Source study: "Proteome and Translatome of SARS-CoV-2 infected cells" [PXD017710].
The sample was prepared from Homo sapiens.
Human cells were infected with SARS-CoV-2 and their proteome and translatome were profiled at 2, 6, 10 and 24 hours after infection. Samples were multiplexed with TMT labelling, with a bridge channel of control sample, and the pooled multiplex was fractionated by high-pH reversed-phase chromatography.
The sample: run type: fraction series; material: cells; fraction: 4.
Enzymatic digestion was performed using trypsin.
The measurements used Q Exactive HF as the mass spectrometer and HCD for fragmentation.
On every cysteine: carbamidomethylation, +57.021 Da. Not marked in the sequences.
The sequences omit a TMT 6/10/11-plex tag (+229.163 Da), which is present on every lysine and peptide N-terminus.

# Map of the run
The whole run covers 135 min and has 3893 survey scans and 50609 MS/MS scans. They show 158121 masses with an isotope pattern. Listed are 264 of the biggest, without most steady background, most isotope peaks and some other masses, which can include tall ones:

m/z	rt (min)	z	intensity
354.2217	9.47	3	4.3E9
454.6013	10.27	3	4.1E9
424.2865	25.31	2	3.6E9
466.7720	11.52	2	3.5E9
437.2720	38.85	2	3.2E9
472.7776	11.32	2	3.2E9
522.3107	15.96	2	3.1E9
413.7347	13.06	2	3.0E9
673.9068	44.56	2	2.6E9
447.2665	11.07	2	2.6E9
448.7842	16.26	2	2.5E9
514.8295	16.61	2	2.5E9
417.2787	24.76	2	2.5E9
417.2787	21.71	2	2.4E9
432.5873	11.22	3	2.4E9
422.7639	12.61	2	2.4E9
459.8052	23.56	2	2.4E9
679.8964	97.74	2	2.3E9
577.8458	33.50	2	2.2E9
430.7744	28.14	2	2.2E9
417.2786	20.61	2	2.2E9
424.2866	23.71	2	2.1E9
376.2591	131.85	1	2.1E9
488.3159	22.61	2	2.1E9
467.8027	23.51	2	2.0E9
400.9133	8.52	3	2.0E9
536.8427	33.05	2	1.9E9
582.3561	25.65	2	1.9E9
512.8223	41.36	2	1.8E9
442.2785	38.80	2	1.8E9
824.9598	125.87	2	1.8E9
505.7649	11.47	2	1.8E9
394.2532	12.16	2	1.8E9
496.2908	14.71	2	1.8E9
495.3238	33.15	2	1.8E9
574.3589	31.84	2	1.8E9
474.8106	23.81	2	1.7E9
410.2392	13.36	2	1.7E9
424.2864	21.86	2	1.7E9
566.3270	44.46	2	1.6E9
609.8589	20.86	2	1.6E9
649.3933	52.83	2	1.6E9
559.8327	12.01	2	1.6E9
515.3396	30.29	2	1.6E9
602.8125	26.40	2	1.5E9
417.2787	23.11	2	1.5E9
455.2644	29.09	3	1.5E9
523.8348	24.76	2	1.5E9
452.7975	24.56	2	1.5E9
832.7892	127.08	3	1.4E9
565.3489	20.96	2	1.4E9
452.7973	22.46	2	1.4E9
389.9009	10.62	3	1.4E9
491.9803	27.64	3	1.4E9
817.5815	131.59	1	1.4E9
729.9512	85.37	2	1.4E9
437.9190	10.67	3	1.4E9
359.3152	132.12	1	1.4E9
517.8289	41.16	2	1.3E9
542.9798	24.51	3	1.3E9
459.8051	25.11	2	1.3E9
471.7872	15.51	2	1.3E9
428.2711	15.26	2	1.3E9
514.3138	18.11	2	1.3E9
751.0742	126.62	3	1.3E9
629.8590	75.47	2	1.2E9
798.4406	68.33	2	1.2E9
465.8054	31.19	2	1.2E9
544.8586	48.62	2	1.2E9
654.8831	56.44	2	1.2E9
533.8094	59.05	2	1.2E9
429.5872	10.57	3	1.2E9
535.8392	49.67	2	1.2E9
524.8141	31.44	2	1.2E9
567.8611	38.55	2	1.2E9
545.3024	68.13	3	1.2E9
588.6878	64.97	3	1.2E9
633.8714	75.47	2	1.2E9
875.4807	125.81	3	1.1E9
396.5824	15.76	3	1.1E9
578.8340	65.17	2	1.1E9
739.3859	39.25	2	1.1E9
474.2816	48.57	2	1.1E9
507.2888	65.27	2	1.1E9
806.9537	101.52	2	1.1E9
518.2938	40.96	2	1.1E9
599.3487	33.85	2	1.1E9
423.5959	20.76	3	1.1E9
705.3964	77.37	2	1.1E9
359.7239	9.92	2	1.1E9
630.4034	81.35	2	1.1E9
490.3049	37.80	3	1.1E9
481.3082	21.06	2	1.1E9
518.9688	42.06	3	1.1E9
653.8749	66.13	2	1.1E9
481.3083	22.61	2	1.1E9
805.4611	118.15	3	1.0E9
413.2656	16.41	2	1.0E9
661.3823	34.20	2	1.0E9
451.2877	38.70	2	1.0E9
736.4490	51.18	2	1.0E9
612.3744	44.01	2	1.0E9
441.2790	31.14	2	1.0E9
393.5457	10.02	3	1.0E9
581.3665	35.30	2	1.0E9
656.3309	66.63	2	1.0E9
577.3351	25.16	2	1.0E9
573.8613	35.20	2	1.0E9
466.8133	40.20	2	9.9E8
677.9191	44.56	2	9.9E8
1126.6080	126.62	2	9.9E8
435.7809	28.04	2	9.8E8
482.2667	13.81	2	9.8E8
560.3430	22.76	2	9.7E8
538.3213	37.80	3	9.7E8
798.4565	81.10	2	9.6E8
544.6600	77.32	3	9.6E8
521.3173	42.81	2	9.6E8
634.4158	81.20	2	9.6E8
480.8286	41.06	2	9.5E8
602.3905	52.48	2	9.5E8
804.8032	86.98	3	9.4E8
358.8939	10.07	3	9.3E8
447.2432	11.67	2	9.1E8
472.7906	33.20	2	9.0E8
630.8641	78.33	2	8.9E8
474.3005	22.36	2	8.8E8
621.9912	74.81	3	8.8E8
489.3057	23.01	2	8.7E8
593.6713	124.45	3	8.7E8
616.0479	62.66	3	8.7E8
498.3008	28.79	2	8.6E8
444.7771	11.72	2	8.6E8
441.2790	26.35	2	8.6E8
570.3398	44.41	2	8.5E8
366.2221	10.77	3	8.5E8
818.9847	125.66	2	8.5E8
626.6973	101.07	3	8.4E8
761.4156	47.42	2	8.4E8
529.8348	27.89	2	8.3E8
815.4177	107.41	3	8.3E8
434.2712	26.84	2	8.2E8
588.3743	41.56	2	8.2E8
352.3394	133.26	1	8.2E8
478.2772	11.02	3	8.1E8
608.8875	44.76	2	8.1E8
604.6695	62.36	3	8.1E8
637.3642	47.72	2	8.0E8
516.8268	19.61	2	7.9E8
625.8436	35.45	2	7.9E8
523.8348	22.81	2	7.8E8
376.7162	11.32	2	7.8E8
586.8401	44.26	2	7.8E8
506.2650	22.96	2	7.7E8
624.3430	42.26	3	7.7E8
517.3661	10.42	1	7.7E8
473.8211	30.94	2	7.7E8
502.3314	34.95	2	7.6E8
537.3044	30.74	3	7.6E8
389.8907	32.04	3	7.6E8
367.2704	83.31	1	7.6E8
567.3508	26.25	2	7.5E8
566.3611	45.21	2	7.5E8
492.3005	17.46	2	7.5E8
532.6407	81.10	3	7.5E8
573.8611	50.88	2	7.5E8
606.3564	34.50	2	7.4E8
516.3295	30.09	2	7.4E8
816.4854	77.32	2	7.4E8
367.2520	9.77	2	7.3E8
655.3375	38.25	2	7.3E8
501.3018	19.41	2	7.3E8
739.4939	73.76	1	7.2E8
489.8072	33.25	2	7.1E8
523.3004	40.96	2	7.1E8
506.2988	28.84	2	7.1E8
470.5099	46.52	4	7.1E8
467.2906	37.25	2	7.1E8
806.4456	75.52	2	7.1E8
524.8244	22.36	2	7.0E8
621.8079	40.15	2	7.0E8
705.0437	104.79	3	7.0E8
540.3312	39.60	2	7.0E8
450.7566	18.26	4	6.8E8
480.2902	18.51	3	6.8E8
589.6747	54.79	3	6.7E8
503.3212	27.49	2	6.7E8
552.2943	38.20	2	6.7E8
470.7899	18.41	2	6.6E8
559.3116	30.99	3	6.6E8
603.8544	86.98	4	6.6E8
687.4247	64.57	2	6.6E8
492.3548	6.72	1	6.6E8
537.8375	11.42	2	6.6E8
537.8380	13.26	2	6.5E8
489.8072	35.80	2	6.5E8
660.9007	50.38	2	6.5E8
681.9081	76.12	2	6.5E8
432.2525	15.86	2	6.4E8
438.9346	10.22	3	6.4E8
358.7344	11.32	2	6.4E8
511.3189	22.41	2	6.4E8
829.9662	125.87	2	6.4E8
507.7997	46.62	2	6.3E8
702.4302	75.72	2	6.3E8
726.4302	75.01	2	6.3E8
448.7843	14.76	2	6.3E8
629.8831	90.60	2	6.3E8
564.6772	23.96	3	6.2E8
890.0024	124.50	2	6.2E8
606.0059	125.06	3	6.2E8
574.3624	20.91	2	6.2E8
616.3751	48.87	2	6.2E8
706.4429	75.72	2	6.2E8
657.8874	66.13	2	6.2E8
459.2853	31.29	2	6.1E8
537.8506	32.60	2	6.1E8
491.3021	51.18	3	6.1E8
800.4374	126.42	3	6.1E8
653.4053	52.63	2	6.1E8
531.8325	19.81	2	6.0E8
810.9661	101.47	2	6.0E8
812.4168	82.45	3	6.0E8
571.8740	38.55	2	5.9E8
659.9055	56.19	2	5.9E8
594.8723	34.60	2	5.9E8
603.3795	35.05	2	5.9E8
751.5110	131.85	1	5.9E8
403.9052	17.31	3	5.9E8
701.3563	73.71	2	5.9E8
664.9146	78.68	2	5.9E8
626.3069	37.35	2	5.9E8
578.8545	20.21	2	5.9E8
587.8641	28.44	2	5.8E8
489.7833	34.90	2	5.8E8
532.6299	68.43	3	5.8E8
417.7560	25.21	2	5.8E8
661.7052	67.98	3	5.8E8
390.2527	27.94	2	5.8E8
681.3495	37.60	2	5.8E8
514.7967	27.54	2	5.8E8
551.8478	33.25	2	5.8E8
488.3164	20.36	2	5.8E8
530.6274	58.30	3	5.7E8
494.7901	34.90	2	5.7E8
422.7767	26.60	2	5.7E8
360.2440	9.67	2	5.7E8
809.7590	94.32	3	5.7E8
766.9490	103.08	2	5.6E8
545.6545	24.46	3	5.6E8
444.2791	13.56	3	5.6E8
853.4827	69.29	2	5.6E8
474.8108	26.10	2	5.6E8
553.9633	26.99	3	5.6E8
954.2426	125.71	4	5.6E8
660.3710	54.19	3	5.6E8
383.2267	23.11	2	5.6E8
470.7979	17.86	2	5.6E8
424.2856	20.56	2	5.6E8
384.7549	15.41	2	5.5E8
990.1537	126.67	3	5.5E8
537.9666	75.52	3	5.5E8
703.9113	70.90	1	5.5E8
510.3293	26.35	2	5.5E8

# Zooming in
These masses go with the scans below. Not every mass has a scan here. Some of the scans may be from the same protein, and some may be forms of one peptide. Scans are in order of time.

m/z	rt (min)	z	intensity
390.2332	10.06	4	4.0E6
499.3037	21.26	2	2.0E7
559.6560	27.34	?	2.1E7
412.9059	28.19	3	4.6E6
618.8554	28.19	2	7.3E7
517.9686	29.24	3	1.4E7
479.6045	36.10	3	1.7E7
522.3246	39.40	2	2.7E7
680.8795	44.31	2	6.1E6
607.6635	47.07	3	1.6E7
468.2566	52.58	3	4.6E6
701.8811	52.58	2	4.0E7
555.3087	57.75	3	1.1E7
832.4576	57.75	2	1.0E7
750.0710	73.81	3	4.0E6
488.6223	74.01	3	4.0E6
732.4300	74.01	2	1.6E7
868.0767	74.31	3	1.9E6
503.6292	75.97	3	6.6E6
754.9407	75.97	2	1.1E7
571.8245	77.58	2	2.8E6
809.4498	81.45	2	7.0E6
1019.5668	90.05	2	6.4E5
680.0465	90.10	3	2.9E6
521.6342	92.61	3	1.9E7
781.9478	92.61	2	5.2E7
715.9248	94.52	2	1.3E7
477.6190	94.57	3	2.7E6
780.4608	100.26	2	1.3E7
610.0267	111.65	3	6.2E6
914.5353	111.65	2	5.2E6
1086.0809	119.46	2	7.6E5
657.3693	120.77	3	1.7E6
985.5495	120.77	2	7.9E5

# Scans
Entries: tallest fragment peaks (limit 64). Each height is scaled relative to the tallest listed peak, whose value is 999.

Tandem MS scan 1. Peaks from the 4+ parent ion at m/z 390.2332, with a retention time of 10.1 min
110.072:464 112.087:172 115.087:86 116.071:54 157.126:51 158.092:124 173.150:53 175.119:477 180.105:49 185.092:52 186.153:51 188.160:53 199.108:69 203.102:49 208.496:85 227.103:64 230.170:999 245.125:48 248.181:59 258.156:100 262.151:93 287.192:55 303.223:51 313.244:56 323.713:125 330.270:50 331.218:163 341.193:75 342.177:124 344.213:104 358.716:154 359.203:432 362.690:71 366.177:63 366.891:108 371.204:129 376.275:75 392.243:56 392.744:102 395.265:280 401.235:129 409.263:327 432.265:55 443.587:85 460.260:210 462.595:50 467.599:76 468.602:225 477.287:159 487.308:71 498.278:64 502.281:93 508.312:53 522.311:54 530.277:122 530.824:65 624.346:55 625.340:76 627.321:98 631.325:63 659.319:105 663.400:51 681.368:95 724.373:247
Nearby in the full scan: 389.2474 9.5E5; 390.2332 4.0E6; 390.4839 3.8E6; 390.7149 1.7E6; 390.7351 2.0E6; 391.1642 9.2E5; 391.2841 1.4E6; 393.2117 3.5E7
Peak annotations: immonium R-17 112.087, y1-17 158.092, y1 175.119, y3^2 180.105, intact tag 230.170, y2-17 245.125, y4^2 258.156, y2 262.151, a1 303.223, b1 331.218, y3-18 341.193, y3-17 342.177, y3 359.203, y6-17^2 362.690, y7^3 366.891, y6^2 371.204, b3^2 409.263, a2 432.265, b2 460.260, y4-17 498.278, b5^2 522.311, y5-17 627.321, y6-17 724.373
Shortlist:
1) TEKPERPSR (99%)
From: Kinesin-like protein KIF23 (KIF23, Q02241)

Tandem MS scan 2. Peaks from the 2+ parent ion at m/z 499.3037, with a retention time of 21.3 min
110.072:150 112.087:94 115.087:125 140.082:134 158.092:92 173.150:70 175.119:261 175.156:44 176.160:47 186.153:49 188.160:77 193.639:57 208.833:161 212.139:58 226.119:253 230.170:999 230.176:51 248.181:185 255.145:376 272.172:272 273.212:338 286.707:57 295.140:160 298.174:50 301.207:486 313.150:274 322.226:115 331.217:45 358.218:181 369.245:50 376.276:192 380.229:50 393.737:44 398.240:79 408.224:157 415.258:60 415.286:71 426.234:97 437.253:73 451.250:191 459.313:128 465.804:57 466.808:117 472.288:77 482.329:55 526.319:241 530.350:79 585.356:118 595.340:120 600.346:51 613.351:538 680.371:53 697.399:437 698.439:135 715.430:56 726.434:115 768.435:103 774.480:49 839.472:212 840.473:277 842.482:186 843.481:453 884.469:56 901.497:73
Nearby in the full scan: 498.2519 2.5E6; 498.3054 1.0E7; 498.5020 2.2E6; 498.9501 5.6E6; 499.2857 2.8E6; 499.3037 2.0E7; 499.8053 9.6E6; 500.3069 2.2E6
Peak annotations: immonium R-17 112.087, y1-17 158.092, y1 175.119, intact tag 230.170, y2-17 255.145, y2 272.172, a1 273.212, int PQS-18 295.140, int SIP 298.174, b1 301.207, int PQS 313.150, int PQSI 426.234, y4 472.288, b3 526.319, a4 585.356, b4-18 595.340, y5 600.346, b4 613.351, y6-17 680.371, y6 697.399, a5 698.439, b5 726.434
Shortlist:
1) APQSIPR (99%)
From: Autophagy-related protein 9A (ATG9A, Q7Z3C6)

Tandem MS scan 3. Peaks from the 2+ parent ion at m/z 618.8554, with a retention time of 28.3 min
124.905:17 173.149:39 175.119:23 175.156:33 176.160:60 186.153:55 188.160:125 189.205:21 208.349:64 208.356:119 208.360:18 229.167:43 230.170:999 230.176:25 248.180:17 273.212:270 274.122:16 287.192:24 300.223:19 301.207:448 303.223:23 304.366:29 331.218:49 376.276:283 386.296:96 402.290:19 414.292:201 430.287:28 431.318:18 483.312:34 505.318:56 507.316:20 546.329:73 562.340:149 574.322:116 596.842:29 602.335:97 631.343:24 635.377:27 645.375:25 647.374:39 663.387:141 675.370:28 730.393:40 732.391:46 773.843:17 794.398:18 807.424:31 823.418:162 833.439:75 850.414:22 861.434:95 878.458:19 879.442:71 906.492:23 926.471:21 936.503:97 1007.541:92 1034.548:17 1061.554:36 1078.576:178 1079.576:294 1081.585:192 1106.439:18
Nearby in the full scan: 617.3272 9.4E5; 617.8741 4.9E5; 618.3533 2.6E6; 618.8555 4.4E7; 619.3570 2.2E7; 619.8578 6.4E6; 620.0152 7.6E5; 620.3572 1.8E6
Peak annotations: intact tag 230.170, a1 273.212, int LC 274.122, b1 301.207, y1 376.276, a2 386.296, b2 414.292, y2 505.318, a3 546.329, y3 562.340, b3 574.322, y4-18 645.375, a4 647.374, y4 663.387, b4 675.370, b5 732.391, y5 823.418, a6 833.439, b6 861.434, y6 936.503
Shortlist:
1) ALCTGEK (95%)
From: E3 SUMO-protein ligase RanBP2 (RANBP2, P49792) (or a close relative)

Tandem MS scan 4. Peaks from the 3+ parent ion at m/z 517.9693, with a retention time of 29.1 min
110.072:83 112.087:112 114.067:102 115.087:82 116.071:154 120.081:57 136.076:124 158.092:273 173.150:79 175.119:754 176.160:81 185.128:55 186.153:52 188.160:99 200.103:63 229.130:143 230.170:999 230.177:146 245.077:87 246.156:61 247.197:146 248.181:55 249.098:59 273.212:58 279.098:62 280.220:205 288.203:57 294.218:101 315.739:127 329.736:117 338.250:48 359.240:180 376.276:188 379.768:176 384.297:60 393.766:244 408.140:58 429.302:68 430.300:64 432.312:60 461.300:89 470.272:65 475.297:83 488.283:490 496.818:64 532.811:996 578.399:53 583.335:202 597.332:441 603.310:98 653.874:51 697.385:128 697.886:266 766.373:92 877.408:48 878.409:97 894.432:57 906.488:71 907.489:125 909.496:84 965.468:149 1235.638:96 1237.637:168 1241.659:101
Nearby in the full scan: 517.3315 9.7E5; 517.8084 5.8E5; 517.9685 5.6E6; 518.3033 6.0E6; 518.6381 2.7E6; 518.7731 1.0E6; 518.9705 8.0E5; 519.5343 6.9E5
Peak annotations: immonium R-17 112.087, immonium Y 136.076, y1-17 158.092, y1 175.119, intact tag 230.170, a1 273.212, y2 288.203, b2^2 329.736, y3 359.240, y4-18 470.272, y4 488.283, b5^2 532.811, b6^2 597.332, y7-17 877.408, y7 894.432
Shortlist:
1) AKNYEEALR (95%)
From: Vacuolar protein sorting-associated protein 4A (VPS4A, Q9UN37)

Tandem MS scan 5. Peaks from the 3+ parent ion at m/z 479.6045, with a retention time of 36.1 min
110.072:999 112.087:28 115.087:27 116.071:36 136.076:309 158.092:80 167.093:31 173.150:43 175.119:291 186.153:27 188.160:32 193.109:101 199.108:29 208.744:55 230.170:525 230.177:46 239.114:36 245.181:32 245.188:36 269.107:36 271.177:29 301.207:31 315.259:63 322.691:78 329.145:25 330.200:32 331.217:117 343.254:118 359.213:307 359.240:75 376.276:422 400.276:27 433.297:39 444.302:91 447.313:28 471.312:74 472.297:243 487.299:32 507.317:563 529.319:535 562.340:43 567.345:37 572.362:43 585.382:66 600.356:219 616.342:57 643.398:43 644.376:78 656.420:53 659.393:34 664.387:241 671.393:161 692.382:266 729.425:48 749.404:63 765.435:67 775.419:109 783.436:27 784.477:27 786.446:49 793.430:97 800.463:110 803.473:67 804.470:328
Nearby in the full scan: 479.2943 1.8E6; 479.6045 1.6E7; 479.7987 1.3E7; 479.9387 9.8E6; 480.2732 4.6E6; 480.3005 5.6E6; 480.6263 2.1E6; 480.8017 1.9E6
Peak annotations: immonium H 110.072, immonium Y 136.076, intact tag 230.170, int TH 239.114, int HM 269.107, y3^2 322.691, a1 331.217, b1 359.213, y1 376.276, a2 444.302, b2 472.297, y2 507.317, b3 529.319, y3 644.376, a4 664.387, b4 692.382, a5 765.435, b5-18 775.419, b5 793.430
Shortlist:
1) EIGYTHMK (99%)
From: Replication factor C subunit 2 (RFC2, P35250)

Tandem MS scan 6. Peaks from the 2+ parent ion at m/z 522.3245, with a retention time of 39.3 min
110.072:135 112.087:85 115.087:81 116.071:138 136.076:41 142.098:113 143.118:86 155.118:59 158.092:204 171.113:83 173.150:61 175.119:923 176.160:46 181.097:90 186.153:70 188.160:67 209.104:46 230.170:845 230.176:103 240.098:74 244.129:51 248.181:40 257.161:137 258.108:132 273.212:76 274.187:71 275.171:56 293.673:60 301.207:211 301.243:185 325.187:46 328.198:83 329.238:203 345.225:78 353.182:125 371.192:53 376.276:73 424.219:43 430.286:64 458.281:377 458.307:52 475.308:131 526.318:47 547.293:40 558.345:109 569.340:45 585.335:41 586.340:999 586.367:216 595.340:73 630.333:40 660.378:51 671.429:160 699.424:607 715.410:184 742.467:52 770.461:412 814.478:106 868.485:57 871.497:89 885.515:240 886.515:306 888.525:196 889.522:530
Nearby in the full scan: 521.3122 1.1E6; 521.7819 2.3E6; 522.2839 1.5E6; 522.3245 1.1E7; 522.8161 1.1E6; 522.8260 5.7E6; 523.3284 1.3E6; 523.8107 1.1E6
Peak annotations: immonium R-17 112.087, int AV-28 143.118, y1-17 158.092, int AV 171.113, y1 175.119, intact tag 230.170, int EQ-18 240.098, y2-17 257.161, int EQ 258.108, y2 274.187, a1 301.243, y3-17 328.198, b1 329.238, y3 345.225, int EQL-18 353.182, int EQL 371.192, a2 430.286, b2 458.281, y4 458.307, a3 558.345, y5-17 569.340, b3 586.340, y5 586.367, a4 671.429, b4 699.424, y6 715.410, a5 742.467, b5 770.461
Shortlist:
1) VEQLAVR (99%)
From: E3 SUMO-protein ligase RanBP2 (RANBP2, P49792)

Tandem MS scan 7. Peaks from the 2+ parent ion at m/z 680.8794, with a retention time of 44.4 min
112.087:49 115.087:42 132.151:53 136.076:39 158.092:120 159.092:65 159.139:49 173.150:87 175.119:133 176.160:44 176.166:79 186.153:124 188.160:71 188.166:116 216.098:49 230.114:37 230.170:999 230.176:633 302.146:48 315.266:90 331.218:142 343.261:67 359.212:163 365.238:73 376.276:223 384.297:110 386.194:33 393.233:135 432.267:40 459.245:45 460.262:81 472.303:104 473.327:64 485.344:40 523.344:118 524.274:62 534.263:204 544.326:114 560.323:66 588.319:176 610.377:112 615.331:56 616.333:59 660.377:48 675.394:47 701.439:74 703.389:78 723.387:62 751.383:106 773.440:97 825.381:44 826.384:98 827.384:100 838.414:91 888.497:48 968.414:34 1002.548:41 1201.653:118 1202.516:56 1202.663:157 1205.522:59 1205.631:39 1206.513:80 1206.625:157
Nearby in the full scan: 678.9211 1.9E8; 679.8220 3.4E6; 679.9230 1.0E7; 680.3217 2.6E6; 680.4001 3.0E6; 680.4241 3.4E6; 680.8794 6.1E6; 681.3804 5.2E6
Peak annotations: immonium Y 136.076, intact tag 230.170, a1 331.218, b1 359.212, y1 376.276, a2 432.267, b2 460.262, y2 523.344, a3 560.323, b3 588.319, y3 610.377, a4 723.387, b4 751.383, y4 773.440, b5 838.414, y6 1002.548
Shortlist:
1) ETQYSFK (99%)
From: Kinesin-like protein KIF23 (KIF23, Q02241)

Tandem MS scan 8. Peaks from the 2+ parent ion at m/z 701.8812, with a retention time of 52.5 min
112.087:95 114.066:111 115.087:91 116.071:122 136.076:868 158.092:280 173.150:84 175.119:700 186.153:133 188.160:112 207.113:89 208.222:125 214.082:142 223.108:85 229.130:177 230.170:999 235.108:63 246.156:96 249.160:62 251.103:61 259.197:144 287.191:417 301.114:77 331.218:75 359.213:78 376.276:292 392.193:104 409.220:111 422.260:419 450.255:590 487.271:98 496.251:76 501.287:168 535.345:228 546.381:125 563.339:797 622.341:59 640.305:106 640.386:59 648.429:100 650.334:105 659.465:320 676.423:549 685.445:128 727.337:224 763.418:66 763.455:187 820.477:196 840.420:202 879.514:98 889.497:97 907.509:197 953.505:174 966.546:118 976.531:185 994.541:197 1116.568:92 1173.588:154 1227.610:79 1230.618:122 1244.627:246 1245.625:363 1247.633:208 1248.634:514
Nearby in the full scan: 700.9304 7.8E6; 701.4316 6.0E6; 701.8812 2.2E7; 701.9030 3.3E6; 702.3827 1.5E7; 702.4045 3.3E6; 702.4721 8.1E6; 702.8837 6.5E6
Peak annotations: immonium R-17 112.087, immonium Y 136.076, y1-17 158.092, y1 175.119, int YA-28 207.113, int SY-28 223.108, y2-17 229.130, intact tag 230.170, int YA 235.108, y2 246.156, int SY 251.103, a1 259.197, b1 287.191, y3-17 392.193, y3 409.220, a2 422.260, b2 450.255, y4 496.251, a3 535.345, b3 563.339, y6 640.305, a4 648.429, b4 676.423, y7 727.337, b5 763.455, b6 820.477, y8 840.420, a7 879.514, b7-18 889.497, b7 907.509, y9 953.505, a8 966.546, b8-18 976.531, b8 994.541, y10 1116.568
Shortlist:
1) GYLISGSSYAR (99%)
From: Cullin-associated NEDD8-dissociated protein 1 (CAND1, Q86VP6)

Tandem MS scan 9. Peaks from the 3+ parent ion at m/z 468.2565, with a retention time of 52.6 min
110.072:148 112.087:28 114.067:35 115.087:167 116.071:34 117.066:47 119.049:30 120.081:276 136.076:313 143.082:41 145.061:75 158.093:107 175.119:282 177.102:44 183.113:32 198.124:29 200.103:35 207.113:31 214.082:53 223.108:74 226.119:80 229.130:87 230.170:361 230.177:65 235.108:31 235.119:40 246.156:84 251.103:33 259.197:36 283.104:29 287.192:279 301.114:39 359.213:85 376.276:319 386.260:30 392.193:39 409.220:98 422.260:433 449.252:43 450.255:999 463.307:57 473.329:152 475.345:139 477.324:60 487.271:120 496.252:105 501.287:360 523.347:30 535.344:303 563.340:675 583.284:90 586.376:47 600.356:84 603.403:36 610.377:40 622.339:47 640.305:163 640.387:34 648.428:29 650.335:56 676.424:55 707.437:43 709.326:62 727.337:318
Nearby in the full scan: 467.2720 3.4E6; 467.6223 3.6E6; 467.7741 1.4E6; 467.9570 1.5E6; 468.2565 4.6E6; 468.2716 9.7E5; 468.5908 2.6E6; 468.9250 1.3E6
Same neutral mass as scan 8, in a different charge state and at about the same time. The peaks in common include that scan's b3, b4, y1, y2, y3, y4, y6 and y7.
Peak annotations: immonium R-17 112.087, int SG-28 117.066, immonium Y 136.076, int SG 145.061, y1-17 158.093, y1 175.119, int YA-28 207.113, int SY-28 223.108, y2-17 229.130, intact tag 230.170, int YA 235.108, y2 246.156, int SY 251.103, a1 259.197, b1 287.192, y3-17 392.193, y3 409.220, a2 422.260, b2 450.255, y4 496.252, a3 535.344, b3 563.340, y5 583.284, y6 640.305, a4 648.428, b4 676.424, y7-18 709.326, y7 727.337
Shortlist:
1) GYLISGSSYAR (99%)
From: Cullin-associated NEDD8-dissociated protein 1 (CAND1, Q86VP6)

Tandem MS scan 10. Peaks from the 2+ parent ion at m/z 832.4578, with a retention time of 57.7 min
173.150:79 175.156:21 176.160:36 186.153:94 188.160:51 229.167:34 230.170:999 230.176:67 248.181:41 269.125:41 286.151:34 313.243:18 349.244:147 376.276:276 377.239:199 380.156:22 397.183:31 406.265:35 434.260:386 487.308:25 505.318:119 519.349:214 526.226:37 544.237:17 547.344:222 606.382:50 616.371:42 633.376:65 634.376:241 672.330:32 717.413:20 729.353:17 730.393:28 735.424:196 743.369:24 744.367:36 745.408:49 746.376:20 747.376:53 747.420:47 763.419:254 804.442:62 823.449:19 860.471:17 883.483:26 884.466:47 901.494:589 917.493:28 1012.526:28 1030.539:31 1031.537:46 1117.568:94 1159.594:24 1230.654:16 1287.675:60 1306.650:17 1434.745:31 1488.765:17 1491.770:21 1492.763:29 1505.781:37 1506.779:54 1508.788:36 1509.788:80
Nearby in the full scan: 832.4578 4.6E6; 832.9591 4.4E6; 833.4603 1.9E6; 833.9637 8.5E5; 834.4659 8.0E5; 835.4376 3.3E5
Peak annotations: intact tag 230.170, int PGN 269.125, a1 349.244, y1 376.276, b1 377.239, int PGNQ 397.183, a2 406.265, b2 434.260, y2-18 487.308, y2 505.318, a3 519.349, int PGNQE 526.226, b3 547.344, a4 606.382, b4-18 616.371, y3 633.376, b4 634.376, y4-17 730.393, a5 735.424, b5-18 745.408, y4 747.420, b5 763.419, y5 804.442, prec-18^2 823.449, b6 860.471, y6-18 883.483, y6-17 884.466, y6 901.494, b7 917.493, y7-18 1012.526, y7 1030.539, b8 1031.537, y8 1117.568, b9 1159.594, y9 1230.654, y10 1287.675
Shortlist:
1) FGISEPGNQEK (99%)
From: E3 SUMO-protein ligase RanBP2 (RANBP2, P49792) (or a close relative)

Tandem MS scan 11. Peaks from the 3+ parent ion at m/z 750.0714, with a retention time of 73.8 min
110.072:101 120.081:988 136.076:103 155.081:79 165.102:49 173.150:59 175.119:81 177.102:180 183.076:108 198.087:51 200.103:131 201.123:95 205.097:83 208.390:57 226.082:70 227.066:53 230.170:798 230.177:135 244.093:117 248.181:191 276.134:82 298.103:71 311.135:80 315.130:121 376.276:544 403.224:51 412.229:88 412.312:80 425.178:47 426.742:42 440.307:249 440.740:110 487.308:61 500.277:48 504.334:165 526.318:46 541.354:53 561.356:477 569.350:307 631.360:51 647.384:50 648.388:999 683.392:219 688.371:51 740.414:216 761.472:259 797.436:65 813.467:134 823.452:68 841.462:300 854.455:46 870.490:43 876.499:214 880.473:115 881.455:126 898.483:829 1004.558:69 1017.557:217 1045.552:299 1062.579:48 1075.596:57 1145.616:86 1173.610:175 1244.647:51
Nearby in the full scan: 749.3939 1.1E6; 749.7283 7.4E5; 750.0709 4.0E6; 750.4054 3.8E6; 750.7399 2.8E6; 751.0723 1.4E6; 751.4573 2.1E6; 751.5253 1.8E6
Peak annotations: immonium F 120.081, int GF-28 177.102, int QA 200.103, int IS 201.123, int GF 205.097, int EN-18 226.082, intact tag 230.170, int EN 244.093, int FQ 276.134, int AQD 315.130, y1 376.276, a2 412.312, b2 440.307, y2-17 487.308, y2 504.334, a3 541.354, y3 561.356, b3 569.350, y4-17 631.360, y4 648.388, b4 683.392, b5 740.414, y5 761.472, a6 813.467, b6-18 823.452, b6 841.462, a7 870.490, y6 876.499, b7-18 880.473, b7-17 881.455, b7 898.483, y7 1004.558, a8 1017.557, b8 1045.552, y8 1075.596, a9 1145.616, b9 1173.610, b10 1244.647
Shortlist:
1) PLENGTGFQAQDISGQK (99%)
From: E3 SUMO-protein ligase RanBP2 (RANBP2, P49792)

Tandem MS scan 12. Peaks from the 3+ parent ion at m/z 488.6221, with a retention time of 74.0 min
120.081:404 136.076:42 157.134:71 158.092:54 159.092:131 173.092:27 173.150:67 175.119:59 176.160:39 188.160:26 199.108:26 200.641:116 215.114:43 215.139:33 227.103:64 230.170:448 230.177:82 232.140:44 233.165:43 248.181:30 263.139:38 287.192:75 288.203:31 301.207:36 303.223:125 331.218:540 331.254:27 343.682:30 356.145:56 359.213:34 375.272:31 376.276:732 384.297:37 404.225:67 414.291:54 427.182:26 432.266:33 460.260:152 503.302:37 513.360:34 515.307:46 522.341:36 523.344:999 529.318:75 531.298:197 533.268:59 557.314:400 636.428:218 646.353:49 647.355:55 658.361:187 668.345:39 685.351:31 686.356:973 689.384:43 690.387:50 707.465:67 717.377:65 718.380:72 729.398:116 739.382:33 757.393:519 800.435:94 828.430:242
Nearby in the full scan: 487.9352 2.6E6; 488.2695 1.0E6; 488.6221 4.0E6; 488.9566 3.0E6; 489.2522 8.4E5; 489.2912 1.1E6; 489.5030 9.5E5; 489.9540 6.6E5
Peak annotations: immonium F 120.081, int PE-28 199.108, int PE 227.103, intact tag 230.170, a1 303.223, b1 331.218, int PEE 356.145, y1 376.276, int PEEA 427.182, y2 523.344, a3 529.318, b3 557.314, y3 636.428, a4 658.361, b4-18 668.345, b4 686.356, y4 707.465, a5 729.398, b5-18 739.382, b5 757.393, a6 800.435, b6 828.430
Shortlist:
1) TPEEAALFK (99%)
From: E3 SUMO-protein ligase RanBP2 (RANBP2, P49792)

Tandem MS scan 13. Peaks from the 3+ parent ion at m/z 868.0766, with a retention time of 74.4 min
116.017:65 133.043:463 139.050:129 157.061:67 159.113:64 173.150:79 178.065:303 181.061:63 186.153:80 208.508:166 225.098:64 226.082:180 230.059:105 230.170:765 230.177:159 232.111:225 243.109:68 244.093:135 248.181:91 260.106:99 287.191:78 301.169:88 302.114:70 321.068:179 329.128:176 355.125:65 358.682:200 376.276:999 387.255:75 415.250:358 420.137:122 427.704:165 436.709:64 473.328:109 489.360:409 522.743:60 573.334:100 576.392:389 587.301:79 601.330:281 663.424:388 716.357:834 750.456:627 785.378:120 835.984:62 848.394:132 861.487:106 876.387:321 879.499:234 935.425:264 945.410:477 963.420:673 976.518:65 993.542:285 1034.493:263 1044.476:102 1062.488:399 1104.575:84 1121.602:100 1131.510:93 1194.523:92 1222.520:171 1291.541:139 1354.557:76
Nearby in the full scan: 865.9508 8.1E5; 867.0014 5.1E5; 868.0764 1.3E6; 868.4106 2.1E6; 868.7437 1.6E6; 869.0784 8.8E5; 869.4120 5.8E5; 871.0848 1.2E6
Peak annotations: immonium C(cam) 133.043, int NE-18 226.082, intact tag 230.170, int VC-28 232.111, int QN 243.109, int NE 244.093, int VC 260.106, b1 287.191, int WD 302.114, int CC 321.068, y1 376.276, a2 387.255, b2 415.250, int VCC 420.137, y2 489.360, a3 573.334, y3 576.392, b3 601.330, y4 663.424, b4 716.357, y5 750.456, a5 848.394, y6-18 861.487, b5 876.387, y6 879.499, y14-17^2 935.425, b6-18 945.410, b6 963.420, y7-17 976.518, y7 993.542, a7 1034.493, b7-18 1044.476, b7 1062.488, y8-17 1104.575, y8 1121.602, a8 1194.523, b8 1222.520
Shortlist:
1) GQWDCSVCCVQNESSSLK (99%)
From: E3 SUMO-protein ligase RanBP2 (RANBP2, P49792)

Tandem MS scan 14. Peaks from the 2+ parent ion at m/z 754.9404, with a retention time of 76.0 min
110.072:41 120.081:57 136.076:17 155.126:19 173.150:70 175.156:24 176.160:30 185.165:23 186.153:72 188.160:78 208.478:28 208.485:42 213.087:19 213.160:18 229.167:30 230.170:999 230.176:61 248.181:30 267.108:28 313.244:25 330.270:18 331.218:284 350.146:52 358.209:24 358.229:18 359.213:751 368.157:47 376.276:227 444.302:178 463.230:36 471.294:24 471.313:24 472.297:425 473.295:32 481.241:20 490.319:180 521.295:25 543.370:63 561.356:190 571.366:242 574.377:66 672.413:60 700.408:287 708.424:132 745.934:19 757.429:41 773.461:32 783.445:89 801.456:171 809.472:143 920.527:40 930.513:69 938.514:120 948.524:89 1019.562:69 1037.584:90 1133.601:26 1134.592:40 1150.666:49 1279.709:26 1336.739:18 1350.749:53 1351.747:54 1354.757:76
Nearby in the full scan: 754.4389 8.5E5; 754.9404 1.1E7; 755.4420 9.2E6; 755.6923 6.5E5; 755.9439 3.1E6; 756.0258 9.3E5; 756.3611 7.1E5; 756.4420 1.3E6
Peak annotations: immonium F 120.081, int IV-28 185.165, int IV 213.160, intact tag 230.170, a1 331.218, b1 359.213, y1 376.276, a2 444.302, b2 472.297, y2-17 473.295, y2 490.319, a3 543.370, y3 561.356, b3 571.366, a4 672.413, b4 700.408, y4 708.424, prec-18^2 745.934, a5 773.461, b5-18 783.445, b5 801.456, y5 809.472, a6 920.527, b6-18 930.513, y6 938.514, b6 948.524, b7 1019.562, y7 1037.584, b8 1133.601, y8 1150.666
Shortlist:
1) EIVETFANK (99%)
From: E3 SUMO-protein ligase RanBP2 (RANBP2, P49792)

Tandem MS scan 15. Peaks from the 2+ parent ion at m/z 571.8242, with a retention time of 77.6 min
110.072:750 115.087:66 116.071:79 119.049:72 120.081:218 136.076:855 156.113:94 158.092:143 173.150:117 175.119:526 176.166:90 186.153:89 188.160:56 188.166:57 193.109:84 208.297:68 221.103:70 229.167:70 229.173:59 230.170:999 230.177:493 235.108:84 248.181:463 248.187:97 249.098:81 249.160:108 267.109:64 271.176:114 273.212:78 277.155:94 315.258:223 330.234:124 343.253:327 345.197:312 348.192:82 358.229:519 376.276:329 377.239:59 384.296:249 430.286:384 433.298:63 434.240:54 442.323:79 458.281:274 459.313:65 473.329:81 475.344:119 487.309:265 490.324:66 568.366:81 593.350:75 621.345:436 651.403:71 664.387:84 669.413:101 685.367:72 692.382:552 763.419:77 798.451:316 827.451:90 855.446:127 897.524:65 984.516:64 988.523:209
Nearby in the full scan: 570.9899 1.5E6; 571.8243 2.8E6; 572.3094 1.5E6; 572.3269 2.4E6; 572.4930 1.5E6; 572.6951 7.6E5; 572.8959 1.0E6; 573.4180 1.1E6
Peak annotations: immonium Y 136.076, y1-17 158.092, y1 175.119, intact tag 230.170, y2-17 271.176, b1 345.197, int IYA 348.192, a2 430.286, y3-17 434.240, b2 458.281, a3 593.350, b3 621.345, a4 664.387, y5 685.367, b4 692.382, y6 798.451, a5 827.451, b5 855.446
Shortlist:
1) DIYAYLR (99%)
From: G2/mitotic-specific cyclin-B1 (CCNB1, P14635)

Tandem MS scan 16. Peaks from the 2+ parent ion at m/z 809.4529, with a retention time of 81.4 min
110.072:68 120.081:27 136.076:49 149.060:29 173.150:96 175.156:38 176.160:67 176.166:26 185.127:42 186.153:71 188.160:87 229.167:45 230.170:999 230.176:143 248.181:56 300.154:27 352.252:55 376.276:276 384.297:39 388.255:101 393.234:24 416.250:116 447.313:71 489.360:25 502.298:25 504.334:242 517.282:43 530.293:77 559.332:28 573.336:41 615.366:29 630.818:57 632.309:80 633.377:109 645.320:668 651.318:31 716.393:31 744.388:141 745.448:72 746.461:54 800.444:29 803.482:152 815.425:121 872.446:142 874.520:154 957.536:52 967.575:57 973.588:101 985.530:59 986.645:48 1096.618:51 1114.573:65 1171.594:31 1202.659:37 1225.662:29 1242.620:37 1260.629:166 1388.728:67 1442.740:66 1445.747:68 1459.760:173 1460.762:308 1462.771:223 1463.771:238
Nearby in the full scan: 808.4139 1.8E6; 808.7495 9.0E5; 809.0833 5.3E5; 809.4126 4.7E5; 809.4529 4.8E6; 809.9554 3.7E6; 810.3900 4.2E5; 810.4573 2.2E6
Peak annotations: intact tag 230.170, int GLE 300.154, y1 376.276, a1 388.255, b1 416.250, y2 447.313, a2 502.298, y3 504.334, b2 530.293, y4-18 615.366, y4 633.377, b3 645.320, a4 716.393, b4 744.388, y5 746.461, prec-18^2 800.444, y6 803.482, b5 815.425, b6 872.446, y7 874.520, a7 957.536, y8 973.588, b7 985.530, b8 1114.573, b9 1171.594, y10 1202.659
Shortlist:
1) WNDVAGLEGAK (99%)
From: Vacuolar protein sorting-associated protein 4A (VPS4A, Q9UN37)

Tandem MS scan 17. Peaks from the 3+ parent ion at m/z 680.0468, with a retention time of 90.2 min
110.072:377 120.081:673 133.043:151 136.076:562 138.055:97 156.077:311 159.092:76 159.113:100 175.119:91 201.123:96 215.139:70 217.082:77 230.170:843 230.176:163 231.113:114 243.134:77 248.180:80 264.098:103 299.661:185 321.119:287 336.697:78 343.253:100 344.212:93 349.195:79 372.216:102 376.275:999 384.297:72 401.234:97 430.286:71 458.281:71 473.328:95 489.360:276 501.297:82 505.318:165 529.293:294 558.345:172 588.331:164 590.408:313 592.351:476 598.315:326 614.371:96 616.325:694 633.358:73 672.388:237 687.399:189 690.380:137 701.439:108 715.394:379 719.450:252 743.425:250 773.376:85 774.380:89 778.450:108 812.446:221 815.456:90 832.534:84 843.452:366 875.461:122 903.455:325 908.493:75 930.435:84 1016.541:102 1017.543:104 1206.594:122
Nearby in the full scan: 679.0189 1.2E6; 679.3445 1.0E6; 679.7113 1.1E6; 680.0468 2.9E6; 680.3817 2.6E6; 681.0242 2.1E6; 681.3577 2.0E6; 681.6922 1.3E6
Peak annotations: immonium F 120.081, intact tag 230.170, b2 344.212, y1 376.275, b3 401.234, y2 489.360, a4 501.297, b4 529.293, a5 588.331, y3 590.408, b5-18 598.315, b5 616.325, a6 687.399, y4-18 701.439, b6 715.394, y4 719.450, a7 815.456, y5 832.534, b7 843.452, b10 1206.594
Shortlist:
1) GGGQSVQFTDIETLK (99%)
From: Kinesin-like protein KIF23 (KIF23, Q02241)

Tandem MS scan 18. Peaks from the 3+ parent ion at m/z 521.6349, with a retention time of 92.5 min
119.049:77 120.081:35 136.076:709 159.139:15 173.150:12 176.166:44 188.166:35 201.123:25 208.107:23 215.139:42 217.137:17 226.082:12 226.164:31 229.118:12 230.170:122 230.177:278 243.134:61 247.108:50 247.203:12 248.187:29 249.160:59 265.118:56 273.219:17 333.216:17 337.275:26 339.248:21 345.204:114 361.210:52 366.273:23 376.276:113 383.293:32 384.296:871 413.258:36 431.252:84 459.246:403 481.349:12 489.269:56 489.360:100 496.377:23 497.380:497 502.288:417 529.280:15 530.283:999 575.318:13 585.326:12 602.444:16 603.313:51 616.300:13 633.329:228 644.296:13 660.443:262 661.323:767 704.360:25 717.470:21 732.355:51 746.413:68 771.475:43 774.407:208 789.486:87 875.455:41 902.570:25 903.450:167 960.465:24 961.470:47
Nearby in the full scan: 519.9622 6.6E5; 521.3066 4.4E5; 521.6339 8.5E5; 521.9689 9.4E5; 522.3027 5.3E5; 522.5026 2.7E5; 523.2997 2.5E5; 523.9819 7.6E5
Peak annotations: intact tag 230.170, a1 333.216, b1 361.210, y1 376.276, b2 489.269, y2 489.360, a3 575.318, y3 602.444, b3 603.313, a4 704.360, y4 717.470, b4 732.355, b6 960.465, b6 isotope 961.470
Shortlist:
1) MQNELDILK with an M+1 precursor (85%)
2) another sequence or form (15%)
From: Isoform 4 of Inhibitor of nuclear factor kappa-B kinase-interacting protein (IKBIP, Q70UQ0-4)

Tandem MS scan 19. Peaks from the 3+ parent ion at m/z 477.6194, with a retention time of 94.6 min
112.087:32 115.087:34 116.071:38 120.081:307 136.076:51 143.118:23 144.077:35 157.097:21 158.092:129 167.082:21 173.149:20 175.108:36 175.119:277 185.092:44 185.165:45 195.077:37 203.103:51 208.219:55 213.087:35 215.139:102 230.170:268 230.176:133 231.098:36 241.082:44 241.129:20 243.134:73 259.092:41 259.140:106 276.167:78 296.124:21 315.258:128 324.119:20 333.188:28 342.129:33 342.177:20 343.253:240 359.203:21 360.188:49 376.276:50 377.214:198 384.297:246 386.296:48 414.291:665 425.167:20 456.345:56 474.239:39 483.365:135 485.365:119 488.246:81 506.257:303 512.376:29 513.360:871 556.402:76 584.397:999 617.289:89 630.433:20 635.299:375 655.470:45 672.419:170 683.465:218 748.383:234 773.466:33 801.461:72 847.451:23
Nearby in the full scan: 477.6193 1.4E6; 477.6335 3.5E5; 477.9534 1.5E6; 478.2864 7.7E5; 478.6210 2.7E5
Peak annotations: immonium R-17 112.087, y1-17 158.092, int TT-28 175.108, y1 175.119, int TT-18 185.092, int TT 203.103, int ET-18 213.087, int LE-28 215.139, intact tag 230.170, int ET 231.098, int EE-18 241.082, int LE 243.134, int EE 259.092, y2-17 259.140, y2 276.167, a1 315.258, b1 343.253, y3-18 359.203, y3-17 360.188, y3 377.214, a2 386.296, b2 414.291, a3 485.365, y4-18 488.246, y4 506.257, b3 513.360, a4 556.402, b4 584.397, y5-18 617.289, y5 635.299, a5 655.470, b5 683.465, y6 748.383, y7 847.451
Shortlist:
1) IAVAVLEETTR (99%)
From: E3 SUMO-protein ligase RanBP2 (RANBP2, P49792) (or a close relative)

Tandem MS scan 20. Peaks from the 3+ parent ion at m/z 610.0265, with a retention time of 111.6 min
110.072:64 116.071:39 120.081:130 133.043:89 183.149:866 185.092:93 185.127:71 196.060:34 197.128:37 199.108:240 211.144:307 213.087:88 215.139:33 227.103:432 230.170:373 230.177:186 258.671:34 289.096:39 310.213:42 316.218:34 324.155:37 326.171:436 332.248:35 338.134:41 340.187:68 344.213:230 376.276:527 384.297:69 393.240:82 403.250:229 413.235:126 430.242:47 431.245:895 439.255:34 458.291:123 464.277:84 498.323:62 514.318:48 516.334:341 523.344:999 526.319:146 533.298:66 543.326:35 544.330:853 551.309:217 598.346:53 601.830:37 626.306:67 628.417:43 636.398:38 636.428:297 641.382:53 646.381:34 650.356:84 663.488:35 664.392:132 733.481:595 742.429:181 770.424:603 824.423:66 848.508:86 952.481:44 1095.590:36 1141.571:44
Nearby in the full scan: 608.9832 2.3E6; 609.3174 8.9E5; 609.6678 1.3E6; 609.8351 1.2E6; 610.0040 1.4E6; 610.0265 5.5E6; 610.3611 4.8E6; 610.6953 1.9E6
Peak annotations: immonium F 120.081, int IP-28 183.149, int DP-28 185.092, int PE-28 199.108, int IP 211.144, int DP 213.087, int PE 227.103, intact tag 230.170, a1 316.218, int PEP 324.155, int PID 326.171, int IPE 340.187, b1 344.213, y1 376.276, a2 403.250, b2-18 413.235, b2 431.245, int IDPL 439.255, a3 516.334, y2 523.344, b3-18 526.319, b3 544.330, y3 636.428, b4 641.382, y4 733.481, a5 742.429, b5 770.424, y5 848.508, b8 1095.590
Shortlist:
1) NSIPEPIDPLFK (99%)
From: E3 SUMO-protein ligase RanBP2 (RANBP2, P49792) (or a close relative)

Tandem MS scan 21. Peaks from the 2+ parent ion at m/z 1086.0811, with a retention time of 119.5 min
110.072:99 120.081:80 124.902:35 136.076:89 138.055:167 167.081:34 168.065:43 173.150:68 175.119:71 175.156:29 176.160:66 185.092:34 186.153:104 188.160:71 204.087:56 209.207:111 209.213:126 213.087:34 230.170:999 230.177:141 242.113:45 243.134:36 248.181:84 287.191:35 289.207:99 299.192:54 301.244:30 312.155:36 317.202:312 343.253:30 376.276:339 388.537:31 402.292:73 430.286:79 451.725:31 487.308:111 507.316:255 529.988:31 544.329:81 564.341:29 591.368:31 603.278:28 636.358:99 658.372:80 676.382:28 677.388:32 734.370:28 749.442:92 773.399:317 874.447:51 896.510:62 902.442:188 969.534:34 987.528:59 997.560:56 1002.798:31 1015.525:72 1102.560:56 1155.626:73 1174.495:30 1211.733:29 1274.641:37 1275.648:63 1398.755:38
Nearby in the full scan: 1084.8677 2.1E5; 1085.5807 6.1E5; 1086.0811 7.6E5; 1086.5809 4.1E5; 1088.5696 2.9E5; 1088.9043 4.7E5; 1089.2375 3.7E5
Peak annotations: immonium F 120.081, intact tag 230.170, int EL 243.134, a1 289.207, b1 317.202, y1 376.276, a2 402.292, b2 430.286, b3 487.308, y2 507.316, b4 544.329, y3 636.358, b5 658.372, y4 749.442, b6 773.399, a7 874.447, y5 896.510, b7 902.442, a8 987.528, y6 997.560, b8 1015.525, b9 1102.560, y8 1155.626, b11 1274.641, b11 isotope 1275.648
Shortlist:
1) SLGGNDELSATFLEMK with an M+1 precursor (99%)
From: E3 SUMO-protein ligase RanBP2 (RANBP2, P49792) (or a close relative)

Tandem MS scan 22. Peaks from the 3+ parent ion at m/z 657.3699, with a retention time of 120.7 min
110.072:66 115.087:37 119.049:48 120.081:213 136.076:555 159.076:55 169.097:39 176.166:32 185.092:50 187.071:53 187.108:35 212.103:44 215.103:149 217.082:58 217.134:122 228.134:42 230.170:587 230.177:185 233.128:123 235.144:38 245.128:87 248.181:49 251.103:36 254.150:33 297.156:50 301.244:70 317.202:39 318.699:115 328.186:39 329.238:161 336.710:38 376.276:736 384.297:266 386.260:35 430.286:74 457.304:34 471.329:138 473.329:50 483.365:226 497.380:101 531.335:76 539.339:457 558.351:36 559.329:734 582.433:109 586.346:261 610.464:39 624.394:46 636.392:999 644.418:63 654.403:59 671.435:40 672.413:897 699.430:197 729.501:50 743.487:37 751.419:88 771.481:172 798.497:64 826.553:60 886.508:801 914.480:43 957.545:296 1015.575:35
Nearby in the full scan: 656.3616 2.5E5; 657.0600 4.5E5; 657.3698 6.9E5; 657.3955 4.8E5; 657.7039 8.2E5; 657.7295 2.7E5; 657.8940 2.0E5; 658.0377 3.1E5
Peak annotations: immonium Y 136.076, int DA-28 159.076, int DA 187.071, int VD-28 187.108, int VD 215.103, intact tag 230.170, a1 301.244, y3^2 318.699, int LVD 328.186, b1 329.238, y1 376.276, b2 430.286, a3 531.335, y2 539.339, b3 559.329, y3 636.392, a4 644.418, b4-18 654.403, b4 672.413, a5 743.487, y4 751.419, b5 771.481, b6 886.508, y5 914.480, b7 957.545
Shortlist:
1) VTELVDAVYDPYK (99%)
From: Conserved oligomeric Golgi complex subunit 7 (COG7, P83436)

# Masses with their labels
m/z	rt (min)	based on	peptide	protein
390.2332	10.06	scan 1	TEKPERPSR	KIF23
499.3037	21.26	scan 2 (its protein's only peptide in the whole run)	APQSIPR	ATG9A (rests on one peptide)
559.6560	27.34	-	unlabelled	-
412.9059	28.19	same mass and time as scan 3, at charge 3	ALCTGEK	RANBP2 (or a close relative)
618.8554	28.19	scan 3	ALCTGEK	RANBP2 (or a close relative)
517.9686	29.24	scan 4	AKNYEEALR	VPS4A
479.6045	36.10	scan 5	EIGYTHMK	RFC2
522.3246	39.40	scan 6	VEQLAVR	RANBP2
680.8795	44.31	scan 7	ETQYSFK	KIF23
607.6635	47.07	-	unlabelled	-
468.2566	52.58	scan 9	GYLISGSSYAR	CAND1
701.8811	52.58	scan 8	GYLISGSSYAR	CAND1
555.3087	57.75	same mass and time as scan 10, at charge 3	FGISEPGNQEK	RANBP2 (or a close relative)
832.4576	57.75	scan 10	FGISEPGNQEK	RANBP2 (or a close relative)
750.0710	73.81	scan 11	PLENGTGFQAQDISGQK	RANBP2
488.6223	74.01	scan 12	TPEEAALFK	RANBP2
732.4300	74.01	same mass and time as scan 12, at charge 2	TPEEAALFK	RANBP2
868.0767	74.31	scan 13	GQWDCSVCCVQNESSSLK	RANBP2
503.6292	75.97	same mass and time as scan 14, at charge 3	EIVETFANK	RANBP2
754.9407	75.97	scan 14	EIVETFANK	RANBP2
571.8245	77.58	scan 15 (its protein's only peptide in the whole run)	DIYAYLR	CCNB1 (rests on one peptide)
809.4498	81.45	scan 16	WNDVAGLEGAK	VPS4A
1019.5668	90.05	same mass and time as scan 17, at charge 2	GGGQSVQFTDIETLK	KIF23
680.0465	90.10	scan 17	GGGQSVQFTDIETLK	KIF23
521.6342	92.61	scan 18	MQNELDILK with an M+1 precursor	IKBIP
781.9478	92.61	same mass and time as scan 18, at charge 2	MQNELDILK with an M+1 precursor	IKBIP
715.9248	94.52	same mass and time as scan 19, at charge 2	IAVAVLEETTR	RANBP2 (or a close relative)
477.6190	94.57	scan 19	IAVAVLEETTR	RANBP2 (or a close relative)
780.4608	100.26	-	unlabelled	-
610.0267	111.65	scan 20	NSIPEPIDPLFK	RANBP2 (or a close relative)
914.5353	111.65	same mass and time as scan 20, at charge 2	NSIPEPIDPLFK	RANBP2 (or a close relative)
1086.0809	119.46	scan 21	SLGGNDELSATFLEMK with an M+1 precursor	RANBP2 (or a close relative)
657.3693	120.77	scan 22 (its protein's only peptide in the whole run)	VTELVDAVYDPYK	COG7 (rests on one peptide)
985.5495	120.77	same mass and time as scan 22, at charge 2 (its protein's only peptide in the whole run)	VTELVDAVYDPYK	COG7 (rests on one peptide)

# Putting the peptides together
- Scans 1, 7 and 17: 3 peptides of Kinesin-like protein KIF23 (KIF23, Q02241). These scans cover residues 70-76, 663-671 and 885-899 of its 960 residues.
- Scans 3, 6, 10, 11, 12, 13, 14, 19, 20 and 21: 10 peptides of E3 SUMO-protein ligase RanBP2 (RANBP2, P49792). These scans cover residues 271-286, 371-379, 620-631, 1287-1295, 1783-1800, 1900-1910, 1915-1931, 2467-2477, 3017-3023 and 3098-3104 of its 3224 residues. 5 of the peptides could also come from a close relative.
- Scans 4 and 16: 2 peptides of Vacuolar protein sorting-associated protein 4A (VPS4A, Q9UN37). These scans cover residues 22-30 and 126-136 of its 437 residues.